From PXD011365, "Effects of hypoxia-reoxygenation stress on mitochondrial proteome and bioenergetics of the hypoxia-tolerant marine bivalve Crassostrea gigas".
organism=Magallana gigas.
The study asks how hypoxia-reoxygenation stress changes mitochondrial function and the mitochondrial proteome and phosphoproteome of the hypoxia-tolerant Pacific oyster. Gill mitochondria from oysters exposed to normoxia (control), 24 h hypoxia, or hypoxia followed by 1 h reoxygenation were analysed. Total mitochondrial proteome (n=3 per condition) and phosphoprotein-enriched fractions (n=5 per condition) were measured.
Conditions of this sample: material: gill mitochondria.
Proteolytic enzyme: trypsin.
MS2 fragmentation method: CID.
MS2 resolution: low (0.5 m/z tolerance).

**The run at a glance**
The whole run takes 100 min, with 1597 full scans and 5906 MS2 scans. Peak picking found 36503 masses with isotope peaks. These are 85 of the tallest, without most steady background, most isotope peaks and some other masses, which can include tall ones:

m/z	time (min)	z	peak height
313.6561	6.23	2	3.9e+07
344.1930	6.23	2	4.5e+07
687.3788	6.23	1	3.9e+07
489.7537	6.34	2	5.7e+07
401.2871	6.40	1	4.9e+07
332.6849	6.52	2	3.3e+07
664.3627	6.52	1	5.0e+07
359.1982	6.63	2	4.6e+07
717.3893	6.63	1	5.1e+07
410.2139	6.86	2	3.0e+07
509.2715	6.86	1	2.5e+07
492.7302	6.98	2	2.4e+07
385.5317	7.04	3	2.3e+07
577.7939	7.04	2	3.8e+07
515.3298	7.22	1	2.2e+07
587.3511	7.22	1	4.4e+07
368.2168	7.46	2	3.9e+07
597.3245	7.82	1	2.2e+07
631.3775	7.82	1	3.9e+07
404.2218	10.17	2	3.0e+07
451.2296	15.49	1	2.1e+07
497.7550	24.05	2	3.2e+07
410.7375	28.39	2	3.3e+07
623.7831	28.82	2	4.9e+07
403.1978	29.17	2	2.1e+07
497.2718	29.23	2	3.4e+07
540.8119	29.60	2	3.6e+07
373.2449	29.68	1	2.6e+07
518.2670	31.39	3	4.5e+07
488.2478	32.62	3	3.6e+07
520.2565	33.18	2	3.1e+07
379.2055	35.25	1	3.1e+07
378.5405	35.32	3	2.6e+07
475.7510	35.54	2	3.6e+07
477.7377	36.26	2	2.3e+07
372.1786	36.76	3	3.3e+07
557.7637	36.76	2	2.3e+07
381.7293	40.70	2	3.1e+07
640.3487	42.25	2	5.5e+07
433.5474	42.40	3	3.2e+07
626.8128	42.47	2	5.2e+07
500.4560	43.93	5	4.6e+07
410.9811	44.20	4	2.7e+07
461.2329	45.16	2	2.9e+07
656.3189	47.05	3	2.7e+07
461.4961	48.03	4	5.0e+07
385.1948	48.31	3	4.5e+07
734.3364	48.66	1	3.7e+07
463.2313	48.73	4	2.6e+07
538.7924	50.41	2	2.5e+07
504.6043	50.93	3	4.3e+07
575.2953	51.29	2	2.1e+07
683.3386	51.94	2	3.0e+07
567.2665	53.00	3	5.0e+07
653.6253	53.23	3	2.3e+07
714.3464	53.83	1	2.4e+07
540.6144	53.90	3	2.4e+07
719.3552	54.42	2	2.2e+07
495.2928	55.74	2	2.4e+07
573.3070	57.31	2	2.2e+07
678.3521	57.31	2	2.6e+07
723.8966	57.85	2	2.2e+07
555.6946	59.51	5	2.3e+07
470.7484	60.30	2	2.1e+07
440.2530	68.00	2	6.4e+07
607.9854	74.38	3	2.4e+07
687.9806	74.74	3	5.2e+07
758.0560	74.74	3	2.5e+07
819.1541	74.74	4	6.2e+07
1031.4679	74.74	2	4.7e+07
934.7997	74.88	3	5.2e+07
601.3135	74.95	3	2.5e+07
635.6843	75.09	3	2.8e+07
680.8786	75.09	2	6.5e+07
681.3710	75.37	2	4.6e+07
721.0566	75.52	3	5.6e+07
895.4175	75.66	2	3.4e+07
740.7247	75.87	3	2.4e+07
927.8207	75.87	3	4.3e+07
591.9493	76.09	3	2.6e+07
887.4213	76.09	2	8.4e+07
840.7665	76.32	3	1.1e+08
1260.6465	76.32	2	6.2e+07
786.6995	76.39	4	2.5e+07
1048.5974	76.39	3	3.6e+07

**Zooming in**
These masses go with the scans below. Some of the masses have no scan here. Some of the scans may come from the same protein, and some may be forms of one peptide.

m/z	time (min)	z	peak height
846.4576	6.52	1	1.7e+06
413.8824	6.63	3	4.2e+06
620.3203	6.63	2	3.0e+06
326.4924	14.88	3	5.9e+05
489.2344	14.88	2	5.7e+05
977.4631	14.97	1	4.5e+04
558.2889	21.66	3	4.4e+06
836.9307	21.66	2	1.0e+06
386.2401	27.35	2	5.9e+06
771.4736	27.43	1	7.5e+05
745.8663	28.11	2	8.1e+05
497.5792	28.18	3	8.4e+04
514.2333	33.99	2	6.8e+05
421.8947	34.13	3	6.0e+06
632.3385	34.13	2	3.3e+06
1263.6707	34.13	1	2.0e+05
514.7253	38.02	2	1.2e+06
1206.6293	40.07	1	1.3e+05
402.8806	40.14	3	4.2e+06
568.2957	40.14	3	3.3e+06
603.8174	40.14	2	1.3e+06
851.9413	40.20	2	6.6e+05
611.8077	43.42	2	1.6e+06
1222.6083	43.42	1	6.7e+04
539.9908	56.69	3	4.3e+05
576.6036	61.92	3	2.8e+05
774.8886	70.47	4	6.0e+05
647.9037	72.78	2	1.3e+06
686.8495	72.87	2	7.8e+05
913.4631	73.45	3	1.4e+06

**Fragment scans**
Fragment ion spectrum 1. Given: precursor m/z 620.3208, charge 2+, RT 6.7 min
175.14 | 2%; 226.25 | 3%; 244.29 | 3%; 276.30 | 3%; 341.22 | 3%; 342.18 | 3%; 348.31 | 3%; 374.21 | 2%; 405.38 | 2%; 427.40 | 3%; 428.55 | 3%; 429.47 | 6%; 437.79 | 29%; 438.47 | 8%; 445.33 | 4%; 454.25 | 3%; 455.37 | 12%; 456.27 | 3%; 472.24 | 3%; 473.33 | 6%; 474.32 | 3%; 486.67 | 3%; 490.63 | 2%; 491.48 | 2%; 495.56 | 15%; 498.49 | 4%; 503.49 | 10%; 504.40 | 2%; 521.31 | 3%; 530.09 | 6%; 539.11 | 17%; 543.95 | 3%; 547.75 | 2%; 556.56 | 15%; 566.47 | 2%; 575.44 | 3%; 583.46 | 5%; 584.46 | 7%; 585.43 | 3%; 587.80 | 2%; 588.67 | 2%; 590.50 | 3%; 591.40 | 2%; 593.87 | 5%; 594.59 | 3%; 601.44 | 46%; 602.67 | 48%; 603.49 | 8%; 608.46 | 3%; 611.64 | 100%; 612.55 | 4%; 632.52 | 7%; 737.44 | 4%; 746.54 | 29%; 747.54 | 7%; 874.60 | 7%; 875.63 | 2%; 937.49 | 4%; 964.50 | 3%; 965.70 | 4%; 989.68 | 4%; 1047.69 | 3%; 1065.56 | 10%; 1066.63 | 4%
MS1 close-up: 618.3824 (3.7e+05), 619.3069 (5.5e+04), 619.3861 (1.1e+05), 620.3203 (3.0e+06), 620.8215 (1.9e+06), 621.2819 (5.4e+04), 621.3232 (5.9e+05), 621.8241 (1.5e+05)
ID: YSDKNESLKR (99%)
Source protein: Uncharacterized protein (A0A8W8M3B3, Magallana gigas)
Labelled peaks: precursor-18^2 (611.64) | y7^2 (437.79) | y6 (746.54) | y9^2 (539.11) | y8^2 (495.56) | b9 (1065.56) | y4 (503.49) | y7 (874.60) | y5 (632.52) | y6 13C (747.54) | b8 (937.49) | y8 (989.68) | b6 (737.44) | b9 13C (1066.63) | b3-18 (348.31) | b5 (608.46) | b9-18 (1047.69) | y4 13C (504.40) | y7 13C (875.63) | y1 (175.14)

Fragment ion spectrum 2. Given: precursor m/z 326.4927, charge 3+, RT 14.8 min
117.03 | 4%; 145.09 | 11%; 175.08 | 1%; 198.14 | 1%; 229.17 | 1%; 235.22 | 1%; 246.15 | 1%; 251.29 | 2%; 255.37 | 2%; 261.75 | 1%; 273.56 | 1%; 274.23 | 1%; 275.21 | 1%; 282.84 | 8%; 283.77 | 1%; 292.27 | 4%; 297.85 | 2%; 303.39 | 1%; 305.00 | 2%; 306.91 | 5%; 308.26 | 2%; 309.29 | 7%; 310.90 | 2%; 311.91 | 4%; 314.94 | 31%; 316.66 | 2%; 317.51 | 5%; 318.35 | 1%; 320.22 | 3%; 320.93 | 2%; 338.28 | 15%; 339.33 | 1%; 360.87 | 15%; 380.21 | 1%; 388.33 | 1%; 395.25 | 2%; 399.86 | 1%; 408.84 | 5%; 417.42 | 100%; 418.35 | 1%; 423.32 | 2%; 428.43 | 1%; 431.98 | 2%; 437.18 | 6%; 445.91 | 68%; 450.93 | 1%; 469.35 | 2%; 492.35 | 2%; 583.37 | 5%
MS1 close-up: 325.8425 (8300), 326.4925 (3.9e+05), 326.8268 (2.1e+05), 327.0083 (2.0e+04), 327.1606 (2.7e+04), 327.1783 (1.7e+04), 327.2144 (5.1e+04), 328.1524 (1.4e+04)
ID: SGIHNMYR (99%)
Source protein: 60S ribosomal protein L18a (CGI_10026412, K1RDM2, Magallana gigas)
Labelled peaks: y6^2 (417.42) | y7^2 (445.91) | y2 (338.28) | y5^2 (360.87) | b2 (145.09) | y4 (583.37) | y4^2 (292.27) | y2-18 (320.22) | y3 (469.35) | b4 (395.25) | b5-17 (492.35) | b5^2 (255.37)

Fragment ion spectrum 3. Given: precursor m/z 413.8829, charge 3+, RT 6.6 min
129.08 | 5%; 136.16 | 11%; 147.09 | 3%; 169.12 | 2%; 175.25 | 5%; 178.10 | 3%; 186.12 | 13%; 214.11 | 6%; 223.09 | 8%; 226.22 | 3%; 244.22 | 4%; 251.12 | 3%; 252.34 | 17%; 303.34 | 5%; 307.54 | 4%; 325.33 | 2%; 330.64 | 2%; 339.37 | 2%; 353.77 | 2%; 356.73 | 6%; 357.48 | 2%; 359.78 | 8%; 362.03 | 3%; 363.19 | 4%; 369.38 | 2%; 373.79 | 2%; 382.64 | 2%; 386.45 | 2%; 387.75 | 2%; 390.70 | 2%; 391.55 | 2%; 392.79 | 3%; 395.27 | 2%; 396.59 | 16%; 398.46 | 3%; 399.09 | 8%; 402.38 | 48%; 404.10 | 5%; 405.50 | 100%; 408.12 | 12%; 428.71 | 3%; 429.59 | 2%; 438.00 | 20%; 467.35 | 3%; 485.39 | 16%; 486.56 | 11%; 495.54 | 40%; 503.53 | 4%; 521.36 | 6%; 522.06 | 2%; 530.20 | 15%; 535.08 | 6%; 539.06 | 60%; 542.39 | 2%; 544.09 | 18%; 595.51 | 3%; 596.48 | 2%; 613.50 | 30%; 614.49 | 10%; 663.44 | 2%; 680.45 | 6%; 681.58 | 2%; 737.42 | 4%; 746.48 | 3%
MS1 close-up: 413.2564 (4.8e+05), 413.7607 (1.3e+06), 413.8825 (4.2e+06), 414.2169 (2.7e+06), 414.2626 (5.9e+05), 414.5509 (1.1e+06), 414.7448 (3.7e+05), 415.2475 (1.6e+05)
Same neutral mass as scan 1, in a different charge state and at about the same time. The peaks in common include that scan's b6, y1, y6, y7^2, y8^2 and y9^2.
ID: YSDKNESLKR (99%)
Source protein: Uncharacterized protein (A0A8W8M3B3, Magallana gigas)
Labelled peaks: y9^2 (539.06) | y8^2 (495.54) | y7^2 (438.00) | y4^2 (252.34) | y4-18 (485.39) | y9-18^2 or y9-17^2 (530.20) | precursor-18^3 (408.12) | immonium Y (136.16) | a2 (223.09) | y2 (303.34) | y1 (175.25) | b6 (737.42) | y6 (746.48) | b2 (251.12)

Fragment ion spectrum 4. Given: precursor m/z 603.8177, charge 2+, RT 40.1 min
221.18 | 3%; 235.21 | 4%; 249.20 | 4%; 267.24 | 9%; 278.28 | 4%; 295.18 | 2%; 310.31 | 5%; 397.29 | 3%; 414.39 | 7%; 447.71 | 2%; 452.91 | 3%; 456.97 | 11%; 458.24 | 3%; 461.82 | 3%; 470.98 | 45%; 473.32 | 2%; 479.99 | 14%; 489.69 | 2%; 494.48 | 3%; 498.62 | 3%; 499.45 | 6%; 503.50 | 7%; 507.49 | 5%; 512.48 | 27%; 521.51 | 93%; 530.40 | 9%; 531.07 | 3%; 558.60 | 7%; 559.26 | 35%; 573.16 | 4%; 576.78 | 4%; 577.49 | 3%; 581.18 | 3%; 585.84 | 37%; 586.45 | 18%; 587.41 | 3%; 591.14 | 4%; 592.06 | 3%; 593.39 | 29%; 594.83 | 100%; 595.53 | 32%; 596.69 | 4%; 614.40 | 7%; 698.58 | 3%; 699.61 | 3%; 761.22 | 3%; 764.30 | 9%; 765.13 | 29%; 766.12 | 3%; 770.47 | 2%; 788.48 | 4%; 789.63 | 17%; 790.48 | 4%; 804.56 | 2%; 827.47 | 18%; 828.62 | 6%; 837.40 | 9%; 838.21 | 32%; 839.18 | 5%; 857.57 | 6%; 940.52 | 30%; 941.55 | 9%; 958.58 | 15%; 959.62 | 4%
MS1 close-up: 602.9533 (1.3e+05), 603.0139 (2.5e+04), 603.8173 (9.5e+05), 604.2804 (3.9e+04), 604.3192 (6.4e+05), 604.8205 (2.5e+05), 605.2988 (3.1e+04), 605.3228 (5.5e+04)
ID: FTTSRPHLTF (99%)
Source protein: 60S ribosomal protein L18a (CGI_10026412, K1RDM2, Magallana gigas)
Labelled peaks: precursor-18^2 (594.83) | b9^2 or y9-18^2 (521.51) | b8^2 or y8-18^2 (470.98) | b8 (940.52) | b5 (593.39) | b9-18^2 (512.48) | b7 (827.47) | y8 (958.58) | y8^2 (479.99) | y9^2 (530.40) | y2 (267.24) | y5 (614.40) | b7 13C (828.62) | y7 (857.57) | y8 13C (959.62) | a2 (221.18) | y6 (770.47)

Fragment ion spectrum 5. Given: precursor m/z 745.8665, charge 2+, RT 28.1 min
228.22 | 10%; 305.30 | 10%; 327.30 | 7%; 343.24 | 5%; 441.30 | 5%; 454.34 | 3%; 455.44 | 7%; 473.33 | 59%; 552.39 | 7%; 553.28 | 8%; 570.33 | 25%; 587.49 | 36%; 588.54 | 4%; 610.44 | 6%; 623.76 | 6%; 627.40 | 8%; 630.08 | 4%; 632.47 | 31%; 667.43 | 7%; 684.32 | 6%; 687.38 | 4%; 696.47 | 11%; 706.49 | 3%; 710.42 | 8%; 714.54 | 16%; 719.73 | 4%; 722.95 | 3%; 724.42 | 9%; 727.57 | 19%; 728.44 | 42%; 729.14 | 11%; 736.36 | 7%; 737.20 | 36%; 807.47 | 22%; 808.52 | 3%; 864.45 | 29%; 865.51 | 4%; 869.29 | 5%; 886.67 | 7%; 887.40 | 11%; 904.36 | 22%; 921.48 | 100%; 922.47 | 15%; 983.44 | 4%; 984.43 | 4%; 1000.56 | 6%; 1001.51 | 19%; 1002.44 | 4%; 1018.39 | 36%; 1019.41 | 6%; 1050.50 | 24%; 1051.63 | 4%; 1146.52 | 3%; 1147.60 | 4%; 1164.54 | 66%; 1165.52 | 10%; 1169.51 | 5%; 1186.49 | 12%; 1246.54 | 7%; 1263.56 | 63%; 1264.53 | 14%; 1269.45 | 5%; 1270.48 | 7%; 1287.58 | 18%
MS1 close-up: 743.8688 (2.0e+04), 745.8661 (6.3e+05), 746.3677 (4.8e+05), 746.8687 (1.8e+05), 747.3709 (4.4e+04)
ID: VQVNEGGGYNPATGK (99%)
Source protein: Collagen alpha-2(VIII) chain (CGI_10016424, K1R4Q7, Magallana gigas)
Labelled peaks: y10 (921.48) | y12 (1164.54) | y13 (1263.56) | y5 (473.33) | b10 (1018.39) | y6 (587.49) | precursor-18^2 (737.20) | y13^2 (632.47) | y9 (864.45) | b5 (570.33) | y11 (1050.50) | b9 (904.36) | y8 (807.47) | b10-17 (1001.51) | b13 (1287.58) | y10 13C (922.47) | y13 13C (1264.53) | b12 (1186.49) | y14^2 (696.47) | b9-17 (887.40) | y12 13C (1165.52) | y3 (305.30) | b2 (228.22) | b8-17 (724.42) | b5-17 (553.28) | b6 (627.40) | b3 (327.30) | b7-17 (667.43) | b13-17 (1270.48) | y13-17 (1246.54) | b5-18 (552.39) | b10-18 (1000.56) | b6-17 (610.44) | b7 (684.32) | b10 13C (1019.41) | b12-17 (1169.51) | b4 (441.30) | y6 13C (588.54) | y12-17 (1147.60) | y11 13C (1051.63) | b10-17 13C (1002.44) | y9 13C (865.51) | y14-18^2 (687.38) | y8 13C (808.52) | y12-18 (1146.52)

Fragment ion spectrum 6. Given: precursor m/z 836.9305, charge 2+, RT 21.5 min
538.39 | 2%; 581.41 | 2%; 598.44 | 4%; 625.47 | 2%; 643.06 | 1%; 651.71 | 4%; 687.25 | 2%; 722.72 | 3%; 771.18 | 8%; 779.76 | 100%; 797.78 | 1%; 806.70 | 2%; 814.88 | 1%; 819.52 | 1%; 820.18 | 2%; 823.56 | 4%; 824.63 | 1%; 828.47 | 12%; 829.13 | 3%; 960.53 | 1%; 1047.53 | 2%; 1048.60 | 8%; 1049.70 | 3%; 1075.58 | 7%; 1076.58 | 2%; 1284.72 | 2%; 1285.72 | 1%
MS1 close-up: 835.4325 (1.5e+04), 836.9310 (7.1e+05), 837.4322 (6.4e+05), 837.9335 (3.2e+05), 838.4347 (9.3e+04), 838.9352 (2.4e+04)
ID: DNAAPRPGAPGAPPQTR (90%)
Source protein: 40S ribosomal protein S26 (A0A8W8LIQ3, Magallana gigas)
Labelled peaks: y16^2 (779.76) | y11 (1048.60) | b12 (1075.58) | y8 (823.56) | y5 (598.44) | y11 13C (1049.70) | y14^2 (687.25) | b12 13C (1076.58) | y13-17 (1284.72) | b6 (625.47) | y5-17 (581.41) | y8 13C (824.63) | y13-17 13C (1285.72)

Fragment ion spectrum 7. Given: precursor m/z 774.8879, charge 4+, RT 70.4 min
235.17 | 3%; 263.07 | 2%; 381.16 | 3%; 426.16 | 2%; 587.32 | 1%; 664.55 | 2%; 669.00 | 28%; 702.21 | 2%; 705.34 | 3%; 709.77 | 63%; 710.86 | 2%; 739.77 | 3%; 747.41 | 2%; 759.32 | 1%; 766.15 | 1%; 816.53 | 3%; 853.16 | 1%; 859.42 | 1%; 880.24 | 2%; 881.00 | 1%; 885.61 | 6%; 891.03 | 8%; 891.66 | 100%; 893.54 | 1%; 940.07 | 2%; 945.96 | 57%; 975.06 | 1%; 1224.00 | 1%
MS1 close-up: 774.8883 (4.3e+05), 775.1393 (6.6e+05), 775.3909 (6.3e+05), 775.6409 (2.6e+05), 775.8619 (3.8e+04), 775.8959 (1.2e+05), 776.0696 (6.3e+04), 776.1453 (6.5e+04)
ID: YVYPQTESQEIGWITKPLIDSDRSDR (90%)
Source protein: Protein FAM183A (CGI_10001933, K1PUK5, Magallana gigas)
Labelled peaks: y24^3 (945.96) | y23^3 (891.03) | a2 (235.17) | y19^3 (739.77) | b2 (263.07) | b3 (426.16)

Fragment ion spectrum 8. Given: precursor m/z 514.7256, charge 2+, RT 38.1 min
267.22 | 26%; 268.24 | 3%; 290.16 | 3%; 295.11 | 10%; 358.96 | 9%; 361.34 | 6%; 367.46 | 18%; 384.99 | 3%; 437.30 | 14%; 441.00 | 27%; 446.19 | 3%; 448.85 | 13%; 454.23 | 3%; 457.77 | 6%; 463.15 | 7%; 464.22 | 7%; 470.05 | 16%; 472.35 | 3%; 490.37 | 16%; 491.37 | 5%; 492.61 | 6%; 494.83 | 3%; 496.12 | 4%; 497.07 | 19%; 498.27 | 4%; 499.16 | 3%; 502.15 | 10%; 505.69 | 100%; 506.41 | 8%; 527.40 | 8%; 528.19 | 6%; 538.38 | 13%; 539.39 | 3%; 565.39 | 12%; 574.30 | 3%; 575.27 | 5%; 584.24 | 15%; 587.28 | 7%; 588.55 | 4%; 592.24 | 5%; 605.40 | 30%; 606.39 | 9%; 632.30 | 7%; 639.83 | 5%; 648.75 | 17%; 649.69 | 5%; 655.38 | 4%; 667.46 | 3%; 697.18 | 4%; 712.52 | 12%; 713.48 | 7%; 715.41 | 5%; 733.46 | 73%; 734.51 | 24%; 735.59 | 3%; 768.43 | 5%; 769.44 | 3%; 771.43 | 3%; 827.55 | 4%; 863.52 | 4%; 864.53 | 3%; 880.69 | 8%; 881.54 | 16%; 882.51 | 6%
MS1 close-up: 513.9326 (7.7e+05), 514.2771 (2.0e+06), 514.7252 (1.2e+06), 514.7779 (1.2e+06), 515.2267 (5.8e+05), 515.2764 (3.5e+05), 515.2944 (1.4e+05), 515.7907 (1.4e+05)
ID: GGSDFQFDR (95%)
Source protein: Uncharacterized protein (CGI_10023566, K1S6C4, Magallana gigas)
Labelled peaks: precursor-18^2 (505.69) | y3 (437.30) | y5 (712.52) | y4 (565.39) | y5 13C (713.48) | b5 (464.22) | b6 (592.24) | b6-17 (575.27) | y6 (827.55) | b6-18 (574.30) | y2 (290.16) | b5-18 (446.19)

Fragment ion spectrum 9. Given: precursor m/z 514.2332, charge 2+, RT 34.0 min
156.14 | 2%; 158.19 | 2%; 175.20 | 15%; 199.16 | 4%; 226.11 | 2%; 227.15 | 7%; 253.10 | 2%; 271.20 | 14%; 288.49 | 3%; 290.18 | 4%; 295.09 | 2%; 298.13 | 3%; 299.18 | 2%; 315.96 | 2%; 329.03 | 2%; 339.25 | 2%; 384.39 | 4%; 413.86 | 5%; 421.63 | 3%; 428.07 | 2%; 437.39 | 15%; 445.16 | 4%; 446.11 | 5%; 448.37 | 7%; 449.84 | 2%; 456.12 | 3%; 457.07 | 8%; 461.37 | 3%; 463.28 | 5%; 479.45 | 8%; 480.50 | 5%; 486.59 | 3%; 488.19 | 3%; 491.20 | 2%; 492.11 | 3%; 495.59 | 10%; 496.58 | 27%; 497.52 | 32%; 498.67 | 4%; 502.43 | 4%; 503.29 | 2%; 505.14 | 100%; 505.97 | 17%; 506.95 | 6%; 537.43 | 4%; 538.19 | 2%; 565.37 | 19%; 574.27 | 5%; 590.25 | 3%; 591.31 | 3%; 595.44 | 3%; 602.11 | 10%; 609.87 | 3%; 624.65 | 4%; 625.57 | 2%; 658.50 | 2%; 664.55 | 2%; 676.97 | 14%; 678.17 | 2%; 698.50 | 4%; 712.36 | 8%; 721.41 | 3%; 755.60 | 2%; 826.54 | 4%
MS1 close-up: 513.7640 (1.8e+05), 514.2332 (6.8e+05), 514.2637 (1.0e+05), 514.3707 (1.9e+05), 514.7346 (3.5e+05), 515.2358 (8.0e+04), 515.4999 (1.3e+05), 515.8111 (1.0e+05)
ID: GGSNFQFDR (99%)
Source protein: Uncharacterized protein (CGI_10023566, K1S6C4, Magallana gigas)
Labelled peaks: precursor-18^2 (505.14) | y4 (565.37) | y1 (175.20) | y3 (437.39) | y5 (712.36) | b5 (463.28) | b6-17 (574.27) | y6 (826.54) | y2 (290.18) | b6 (591.31) | b4-18 (298.13) | b7-17 (721.41) | y1-17 (158.19)

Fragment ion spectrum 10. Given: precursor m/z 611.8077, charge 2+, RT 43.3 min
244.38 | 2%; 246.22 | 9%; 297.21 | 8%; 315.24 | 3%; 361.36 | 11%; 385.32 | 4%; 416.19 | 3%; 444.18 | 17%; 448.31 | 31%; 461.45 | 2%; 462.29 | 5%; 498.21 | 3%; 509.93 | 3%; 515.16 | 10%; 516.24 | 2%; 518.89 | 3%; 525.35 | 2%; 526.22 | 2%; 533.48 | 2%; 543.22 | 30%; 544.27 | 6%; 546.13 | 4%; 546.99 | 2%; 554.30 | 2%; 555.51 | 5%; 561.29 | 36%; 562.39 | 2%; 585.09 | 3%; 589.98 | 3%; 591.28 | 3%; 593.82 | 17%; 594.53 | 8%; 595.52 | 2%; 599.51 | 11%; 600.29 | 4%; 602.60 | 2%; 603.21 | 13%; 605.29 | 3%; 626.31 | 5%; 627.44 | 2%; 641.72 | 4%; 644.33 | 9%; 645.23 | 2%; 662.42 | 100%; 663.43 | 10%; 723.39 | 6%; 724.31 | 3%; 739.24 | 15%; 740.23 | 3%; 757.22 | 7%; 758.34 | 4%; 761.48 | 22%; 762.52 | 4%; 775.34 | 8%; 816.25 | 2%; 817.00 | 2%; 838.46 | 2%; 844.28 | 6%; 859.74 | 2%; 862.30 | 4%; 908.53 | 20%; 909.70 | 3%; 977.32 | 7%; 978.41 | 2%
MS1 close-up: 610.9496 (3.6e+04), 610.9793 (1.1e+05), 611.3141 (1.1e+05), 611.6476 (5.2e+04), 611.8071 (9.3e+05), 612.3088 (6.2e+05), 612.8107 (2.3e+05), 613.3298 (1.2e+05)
ID: EGQFVTLSDAR (99%)
Source protein: C-type lectin domain-containing protein (A0A8W8P3C3, Magallana gigas)
Labelled peaks: y6 (662.42) | y5 or b5 (561.29) | y4 (448.31) | b5-18 (543.22) | y7 (761.48) | y8 (908.53) | b4-18 (444.18) | y3 (361.36) | y6 13C (663.43) | b6-18 (644.33) | y2 (246.22) | b3-18 (297.21) | b7 (775.34) | b4 (462.29) | y7 13C (762.52) | b3 (315.24) | y9^2 (518.89) | y8 13C (909.70) | b6-18 13C (645.23)

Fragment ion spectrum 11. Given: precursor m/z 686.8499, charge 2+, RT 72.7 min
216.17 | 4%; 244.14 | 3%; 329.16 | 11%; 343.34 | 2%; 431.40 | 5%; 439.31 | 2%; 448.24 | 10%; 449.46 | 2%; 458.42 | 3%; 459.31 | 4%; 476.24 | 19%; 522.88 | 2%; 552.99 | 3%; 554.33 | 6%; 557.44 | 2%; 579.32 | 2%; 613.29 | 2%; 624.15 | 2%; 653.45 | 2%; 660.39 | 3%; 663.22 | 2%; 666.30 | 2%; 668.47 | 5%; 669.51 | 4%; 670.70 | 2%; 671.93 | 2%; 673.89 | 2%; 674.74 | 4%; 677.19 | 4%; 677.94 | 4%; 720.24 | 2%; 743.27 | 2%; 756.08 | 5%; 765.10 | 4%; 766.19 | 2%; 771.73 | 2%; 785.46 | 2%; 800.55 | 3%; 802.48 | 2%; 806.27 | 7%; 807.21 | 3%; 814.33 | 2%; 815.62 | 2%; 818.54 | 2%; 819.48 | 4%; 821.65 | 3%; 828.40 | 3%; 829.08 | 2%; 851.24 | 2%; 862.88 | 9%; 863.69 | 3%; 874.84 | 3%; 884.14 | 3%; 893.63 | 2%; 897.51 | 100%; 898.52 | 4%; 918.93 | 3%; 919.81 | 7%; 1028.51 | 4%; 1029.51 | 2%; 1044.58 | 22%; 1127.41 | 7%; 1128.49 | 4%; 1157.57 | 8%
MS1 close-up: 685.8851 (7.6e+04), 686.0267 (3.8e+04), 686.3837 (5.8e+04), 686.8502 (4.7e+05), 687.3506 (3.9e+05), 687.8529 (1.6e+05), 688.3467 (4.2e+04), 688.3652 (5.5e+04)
ID: TNLFPFVDTYR (99%)
Source protein: Uncharacterized protein (A0A8W8MJQ9, Magallana gigas)
Labelled peaks: y7 (897.51) | y8 (1044.58) | b4 (476.24) | b3 (329.16) | a4 (448.24) | y9 (1157.57) | y4 (554.33) | precursor-18^2 (677.94) | b2 (216.17) | b4-17 (459.31) | y7 13C (898.52) | b7 (819.48) | y6 (800.55) | b4-18 (458.42) | y8^2 (522.88) | y9^2 (579.32) | y3 (439.31)

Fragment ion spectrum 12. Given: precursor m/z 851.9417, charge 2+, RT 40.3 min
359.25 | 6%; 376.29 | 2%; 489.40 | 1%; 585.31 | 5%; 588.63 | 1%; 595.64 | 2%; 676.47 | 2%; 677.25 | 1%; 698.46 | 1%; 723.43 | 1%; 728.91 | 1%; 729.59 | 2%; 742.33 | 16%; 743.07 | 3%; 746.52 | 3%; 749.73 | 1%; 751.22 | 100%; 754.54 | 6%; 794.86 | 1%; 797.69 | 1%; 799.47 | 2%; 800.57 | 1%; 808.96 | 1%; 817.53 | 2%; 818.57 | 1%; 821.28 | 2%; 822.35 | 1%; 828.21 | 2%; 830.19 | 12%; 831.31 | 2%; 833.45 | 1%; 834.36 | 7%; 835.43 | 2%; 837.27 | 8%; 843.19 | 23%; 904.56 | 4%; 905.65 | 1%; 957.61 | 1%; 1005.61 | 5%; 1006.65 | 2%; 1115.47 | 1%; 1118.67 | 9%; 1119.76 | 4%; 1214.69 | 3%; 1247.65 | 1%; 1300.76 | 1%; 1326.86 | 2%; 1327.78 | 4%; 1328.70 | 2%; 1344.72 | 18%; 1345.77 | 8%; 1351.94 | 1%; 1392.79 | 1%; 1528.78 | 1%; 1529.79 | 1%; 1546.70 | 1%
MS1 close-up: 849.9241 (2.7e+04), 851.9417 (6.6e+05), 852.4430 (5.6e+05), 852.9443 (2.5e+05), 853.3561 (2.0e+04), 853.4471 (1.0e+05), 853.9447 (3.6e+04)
ID: SDRPELTSAGTVISGGR (99%)
Source protein: Electron transfer flavoprotein subunit alpha (A0A8W8HS69, Magallana gigas)
Labelled peaks: y15^2 (751.22) | precursor-18^2 (843.19) | y14 (1344.72) | y15-18^2 or y15-17^2 (742.33) | y12 (1118.67) | y14 13C (1345.77) | b5 (585.31) | y11 (1005.61) | y10 (904.56) | y12 13C (1119.76) | b12 (1214.69) | y8 (746.52) | y9 (817.53) | y4 (376.29) | y11 13C (1006.65) | y9 13C (818.57) | y10 13C (905.65)

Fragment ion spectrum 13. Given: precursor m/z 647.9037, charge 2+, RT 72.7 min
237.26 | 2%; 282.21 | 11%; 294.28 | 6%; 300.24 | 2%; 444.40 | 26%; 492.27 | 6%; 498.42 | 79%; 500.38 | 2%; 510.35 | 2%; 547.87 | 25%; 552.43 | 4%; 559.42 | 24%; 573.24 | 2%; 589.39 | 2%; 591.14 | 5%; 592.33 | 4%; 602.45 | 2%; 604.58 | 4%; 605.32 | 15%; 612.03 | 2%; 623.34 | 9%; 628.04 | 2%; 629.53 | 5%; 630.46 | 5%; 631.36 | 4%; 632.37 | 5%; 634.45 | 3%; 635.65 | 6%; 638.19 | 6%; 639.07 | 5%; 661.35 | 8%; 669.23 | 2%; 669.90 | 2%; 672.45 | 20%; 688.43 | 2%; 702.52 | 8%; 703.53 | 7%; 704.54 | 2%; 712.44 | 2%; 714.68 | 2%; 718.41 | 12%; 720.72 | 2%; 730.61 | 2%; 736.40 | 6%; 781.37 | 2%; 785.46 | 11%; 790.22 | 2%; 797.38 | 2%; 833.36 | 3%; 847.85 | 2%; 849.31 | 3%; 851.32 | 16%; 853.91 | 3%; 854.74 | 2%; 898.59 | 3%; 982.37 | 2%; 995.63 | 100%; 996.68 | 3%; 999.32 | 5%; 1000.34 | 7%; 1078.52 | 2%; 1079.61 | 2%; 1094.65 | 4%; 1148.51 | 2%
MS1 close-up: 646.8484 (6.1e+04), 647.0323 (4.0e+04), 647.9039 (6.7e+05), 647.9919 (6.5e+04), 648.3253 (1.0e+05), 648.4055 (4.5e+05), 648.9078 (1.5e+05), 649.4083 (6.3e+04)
ID: ISVPLLLDPSIK (99%)
Source protein: Uncharacterized protein (A0A8W8MJQ9, Magallana gigas)
Labelled peaks: y9 (995.63) | y9^2 (498.42) | y4 (444.40) | y10^2 (547.87) | y5 (559.42) | y6 (672.45) | b8 (851.32) | b6-18 (605.32) | b7-18 (718.41) | y7 (785.46) | b3-18 (282.21) | b6 (623.34) | b5-18 (492.27) | b7 (736.40) | y10 (1094.65) | y9 13C (996.68) | y8 (898.59) | b5 (510.35) | b3 (300.24)

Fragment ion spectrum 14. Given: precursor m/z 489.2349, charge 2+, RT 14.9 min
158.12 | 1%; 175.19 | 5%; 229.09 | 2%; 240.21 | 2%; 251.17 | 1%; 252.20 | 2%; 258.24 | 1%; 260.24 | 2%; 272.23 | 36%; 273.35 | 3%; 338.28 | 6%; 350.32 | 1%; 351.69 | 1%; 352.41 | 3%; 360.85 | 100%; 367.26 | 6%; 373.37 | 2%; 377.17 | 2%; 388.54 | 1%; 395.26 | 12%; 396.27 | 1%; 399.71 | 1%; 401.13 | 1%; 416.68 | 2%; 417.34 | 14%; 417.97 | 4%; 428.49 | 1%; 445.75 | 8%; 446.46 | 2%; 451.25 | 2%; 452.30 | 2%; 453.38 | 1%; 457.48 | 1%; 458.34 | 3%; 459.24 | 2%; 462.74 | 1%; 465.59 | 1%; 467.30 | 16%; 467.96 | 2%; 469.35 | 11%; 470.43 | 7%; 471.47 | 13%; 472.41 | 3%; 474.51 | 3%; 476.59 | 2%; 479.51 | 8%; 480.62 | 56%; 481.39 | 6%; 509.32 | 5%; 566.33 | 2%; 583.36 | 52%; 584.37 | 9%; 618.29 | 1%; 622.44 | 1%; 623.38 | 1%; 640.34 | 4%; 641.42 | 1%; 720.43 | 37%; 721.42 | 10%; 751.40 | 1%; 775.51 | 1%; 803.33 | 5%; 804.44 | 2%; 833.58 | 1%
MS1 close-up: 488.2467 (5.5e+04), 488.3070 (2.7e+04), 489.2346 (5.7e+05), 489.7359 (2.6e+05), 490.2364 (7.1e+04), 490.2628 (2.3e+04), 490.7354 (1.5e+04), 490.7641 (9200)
The same neutral mass as scan 2, at another charge and at about the same time. Recurring here: that scan's b4, y2, y3, y4, y5^2, y6^2 and y7^2.
ID: SGIHNMYR (99%)
Source protein: 60S ribosomal protein L18a (CGI_10026412, K1RDM2, Magallana gigas)
Labelled peaks: y5^2 (360.85) | precursor-18^2 (480.62) | y4 (583.36) | y5 (720.43) | y6^2 (417.34) | b4 (395.26) | y3 (469.35) | y5 13C (721.42) | y4 13C (584.37) | y7^2 (445.75) | a4 (367.26) | y2 (338.28) | y1 (175.19) | b7 (803.33) | b5 (509.32) | b6 (640.34) | b3-18 (240.21) | y4-17 (566.33) | b7 13C (804.44) | b4 13C (396.27) | b6 13C (641.42)

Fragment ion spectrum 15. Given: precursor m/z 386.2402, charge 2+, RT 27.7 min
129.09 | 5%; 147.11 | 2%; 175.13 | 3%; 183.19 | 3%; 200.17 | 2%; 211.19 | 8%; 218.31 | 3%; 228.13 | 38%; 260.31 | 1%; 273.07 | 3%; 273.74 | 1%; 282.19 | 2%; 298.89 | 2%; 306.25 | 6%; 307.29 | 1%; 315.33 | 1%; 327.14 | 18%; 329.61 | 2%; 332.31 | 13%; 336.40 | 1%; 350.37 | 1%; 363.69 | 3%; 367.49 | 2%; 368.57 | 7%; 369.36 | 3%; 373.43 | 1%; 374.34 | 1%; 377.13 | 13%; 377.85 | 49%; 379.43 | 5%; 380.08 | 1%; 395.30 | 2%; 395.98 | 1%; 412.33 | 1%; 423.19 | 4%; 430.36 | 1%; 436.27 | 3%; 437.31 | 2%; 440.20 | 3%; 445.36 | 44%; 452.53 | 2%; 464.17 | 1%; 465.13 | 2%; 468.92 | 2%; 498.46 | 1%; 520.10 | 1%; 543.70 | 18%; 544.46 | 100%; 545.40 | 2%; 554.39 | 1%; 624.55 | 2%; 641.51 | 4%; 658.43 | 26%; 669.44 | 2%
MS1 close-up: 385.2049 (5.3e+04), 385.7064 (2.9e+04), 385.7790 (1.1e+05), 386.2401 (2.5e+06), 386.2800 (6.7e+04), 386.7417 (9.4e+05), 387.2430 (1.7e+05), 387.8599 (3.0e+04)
ID: INVLNAK (99%)
Source protein: Uncharacterized protein (A0A8W8M3B3, Magallana gigas)
Labelled peaks: y5 (544.46) | y4 (445.36) | b2 (228.13) | y6 (658.43) | b3 (327.14) | precursor-18^2 (377.13) | y3 (332.31) | b2-17 (211.19) | y1-18 (129.09) | y6-17 (641.51) | b4-17 (423.19) | b4 (440.20) | y2 (218.31) | y5 13C (545.40)

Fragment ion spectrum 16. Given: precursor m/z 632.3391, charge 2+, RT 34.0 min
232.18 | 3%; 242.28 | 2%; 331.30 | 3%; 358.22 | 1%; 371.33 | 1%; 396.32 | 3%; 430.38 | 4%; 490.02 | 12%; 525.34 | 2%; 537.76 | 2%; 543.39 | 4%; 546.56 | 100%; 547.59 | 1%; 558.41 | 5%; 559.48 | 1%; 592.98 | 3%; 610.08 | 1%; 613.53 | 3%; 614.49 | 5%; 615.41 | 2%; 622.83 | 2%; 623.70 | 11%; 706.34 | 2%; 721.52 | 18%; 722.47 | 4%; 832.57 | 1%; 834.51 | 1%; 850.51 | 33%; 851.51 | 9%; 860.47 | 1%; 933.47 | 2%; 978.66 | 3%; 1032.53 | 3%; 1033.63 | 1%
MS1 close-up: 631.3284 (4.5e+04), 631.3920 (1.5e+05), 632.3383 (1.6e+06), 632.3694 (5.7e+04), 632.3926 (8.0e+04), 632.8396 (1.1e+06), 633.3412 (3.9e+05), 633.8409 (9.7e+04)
ID: GDLKEYQVVGR (99%)
Source protein: 60S ribosomal protein L18a (CGI_10026412, K1RDM2, Magallana gigas)
Labelled peaks: y9^2 (546.56) | y7 (850.51) | y6 (721.52) | y8^2 (490.02) | precursor-18^2 (623.70) | y7 13C (851.51) | y5 (558.41) | y4 (430.38) | b5 (543.39) | y6 13C (722.47) | b9 (1032.53) | y3 (331.30) | b4-18 (396.32) | y8 (978.66) | y2 (232.18) | b5-18 (525.34) | b8 (933.47) | b7 (834.51) | b9 13C (1033.63) | y5 13C (559.48)

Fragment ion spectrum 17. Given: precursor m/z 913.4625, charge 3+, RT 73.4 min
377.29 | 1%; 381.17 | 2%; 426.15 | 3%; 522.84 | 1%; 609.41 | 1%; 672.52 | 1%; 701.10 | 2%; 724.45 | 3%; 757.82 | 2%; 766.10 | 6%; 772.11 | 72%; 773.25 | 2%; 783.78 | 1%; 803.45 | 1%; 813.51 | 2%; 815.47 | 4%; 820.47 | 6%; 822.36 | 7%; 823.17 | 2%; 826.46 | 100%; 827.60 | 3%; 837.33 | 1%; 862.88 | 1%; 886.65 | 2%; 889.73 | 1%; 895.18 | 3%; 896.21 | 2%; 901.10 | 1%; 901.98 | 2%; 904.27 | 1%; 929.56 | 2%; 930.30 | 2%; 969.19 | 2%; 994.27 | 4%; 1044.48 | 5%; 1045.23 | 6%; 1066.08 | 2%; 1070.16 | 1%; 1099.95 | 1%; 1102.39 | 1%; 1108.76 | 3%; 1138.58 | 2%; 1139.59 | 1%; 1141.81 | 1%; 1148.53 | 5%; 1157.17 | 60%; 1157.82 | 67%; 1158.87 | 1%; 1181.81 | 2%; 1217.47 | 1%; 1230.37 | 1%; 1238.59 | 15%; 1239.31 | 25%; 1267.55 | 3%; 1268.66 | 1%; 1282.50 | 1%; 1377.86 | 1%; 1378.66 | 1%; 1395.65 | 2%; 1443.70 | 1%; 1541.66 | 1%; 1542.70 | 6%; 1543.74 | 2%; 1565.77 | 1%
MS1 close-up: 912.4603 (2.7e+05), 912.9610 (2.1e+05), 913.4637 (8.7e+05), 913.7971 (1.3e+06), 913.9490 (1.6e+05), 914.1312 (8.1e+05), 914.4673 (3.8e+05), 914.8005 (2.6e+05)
Relative to scan 7, this peptide measures about 358.16 Da lighter. Shared peaks include that scan's b3. Shifted by that mass, divided by the ion's charge: that scan's y23^3 to 772.11 (y20^3 here), y24^3 to 826.46 (y21^3 here).
ID: YVYPQTESQEIGWITKPLIDSDR (99%)
Source protein: Protein FAM183A (CGI_10001933, K1PUK5, Magallana gigas)
Labelled peaks: y21^3 (826.46) | y20^3 (772.11) | y20^2 (1157.17) | y21^2 (1238.59) | y14^2 (822.36) | y7 (815.47) | y17^2 (994.27) | b3 (426.15) | y19^2 (1108.76) | y13^2 (757.82)

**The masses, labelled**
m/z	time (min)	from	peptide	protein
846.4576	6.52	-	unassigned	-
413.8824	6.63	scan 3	YSDKNESLKR	Uncharacterized protein (A0A8W8M3B3)
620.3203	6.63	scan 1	YSDKNESLKR	Uncharacterized protein (A0A8W8M3B3)
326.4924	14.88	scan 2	SGIHNMYR	60S ribosomal protein L18a (K1RDM2)
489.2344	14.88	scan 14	SGIHNMYR	60S ribosomal protein L18a (K1RDM2)
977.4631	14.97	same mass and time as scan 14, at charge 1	SGIHNMYR	60S ribosomal protein L18a (K1RDM2)
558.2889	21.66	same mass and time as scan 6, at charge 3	DNAAPRPGAPGAPPQTR	40S ribosomal protein S26 (A0A8W8LIQ3)
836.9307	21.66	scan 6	DNAAPRPGAPGAPPQTR	40S ribosomal protein S26 (A0A8W8LIQ3)
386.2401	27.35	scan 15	INVLNAK	Uncharacterized protein (A0A8W8M3B3)
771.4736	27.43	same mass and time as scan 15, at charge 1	INVLNAK	Uncharacterized protein (A0A8W8M3B3)
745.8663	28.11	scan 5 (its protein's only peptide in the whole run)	VQVNEGGGYNPATGK	Collagen alpha-2(VIII) chain (K1R4Q7) (rests on one peptide)
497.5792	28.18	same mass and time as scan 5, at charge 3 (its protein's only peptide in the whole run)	VQVNEGGGYNPATGK	Collagen alpha-2(VIII) chain (K1R4Q7) (rests on one peptide)
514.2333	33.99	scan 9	GGSNFQFDR	Uncharacterized protein (K1S6C4)
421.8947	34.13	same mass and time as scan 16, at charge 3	GDLKEYQVVGR	60S ribosomal protein L18a (K1RDM2)
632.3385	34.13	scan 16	GDLKEYQVVGR	60S ribosomal protein L18a (K1RDM2)
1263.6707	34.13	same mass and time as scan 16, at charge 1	GDLKEYQVVGR	60S ribosomal protein L18a (K1RDM2)
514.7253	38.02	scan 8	GGSDFQFDR	Uncharacterized protein (K1S6C4)
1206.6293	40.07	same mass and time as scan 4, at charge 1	FTTSRPHLTF	60S ribosomal protein L18a (K1RDM2)
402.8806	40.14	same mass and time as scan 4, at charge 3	FTTSRPHLTF	60S ribosomal protein L18a (K1RDM2)
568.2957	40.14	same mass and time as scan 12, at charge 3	SDRPELTSAGTVISGGR	Electron transfer flavoprotein subunit alpha (A0A8W8HS69)
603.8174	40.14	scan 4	FTTSRPHLTF	60S ribosomal protein L18a (K1RDM2)
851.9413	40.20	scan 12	SDRPELTSAGTVISGGR	Electron transfer flavoprotein subunit alpha (A0A8W8HS69)
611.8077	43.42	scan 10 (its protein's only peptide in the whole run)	EGQFVTLSDAR	C-type lectin domain-containing protein (A0A8W8P3C3) (rests on one peptide)
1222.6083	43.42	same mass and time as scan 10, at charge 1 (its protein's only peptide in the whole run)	EGQFVTLSDAR	C-type lectin domain-containing protein (A0A8W8P3C3) (rests on one peptide)
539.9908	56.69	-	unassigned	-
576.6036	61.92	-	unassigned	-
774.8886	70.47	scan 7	YVYPQTESQEIGWITKPLIDSDRSDR	Protein FAM183A (K1PUK5)
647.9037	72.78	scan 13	ISVPLLLDPSIK	Uncharacterized protein (A0A8W8MJQ9)
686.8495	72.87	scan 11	TNLFPFVDTYR	Uncharacterized protein (A0A8W8MJQ9)
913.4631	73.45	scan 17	YVYPQTESQEIGWITKPLIDSDR	Protein FAM183A (K1PUK5)

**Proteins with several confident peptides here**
- Scans 1, 3 and 15: 2 peptides of Uncharacterized protein (A0A8W8M3B3, Magallana gigas). These scans cover residues 12-21 and 105-111 of its 141 residues.
- Scans 2, 4, 14 and 16: 3 peptides of 60S ribosomal protein L18a (CGI_10026412, K1RDM2, Magallana gigas). These scans cover residues 5-15, 88-95 and 167-176 of its 176 residues.
- Scans 7 and 17: 2 peptides of Protein FAM183A (CGI_10001933, K1PUK5, Magallana gigas). These scans cover residues 84-109 of its 138 residues.
- Scans 8 and 9: 2 peptides of Uncharacterized protein (CGI_10023566, K1S6C4, Magallana gigas). These scans cover residues 32-40 and 89-97 of its 176 residues.
- Scans 11 and 13: 2 peptides of Uncharacterized protein (A0A8W8MJQ9, Magallana gigas). These scans cover residues 97-107 and 133-144 of its 166 residues.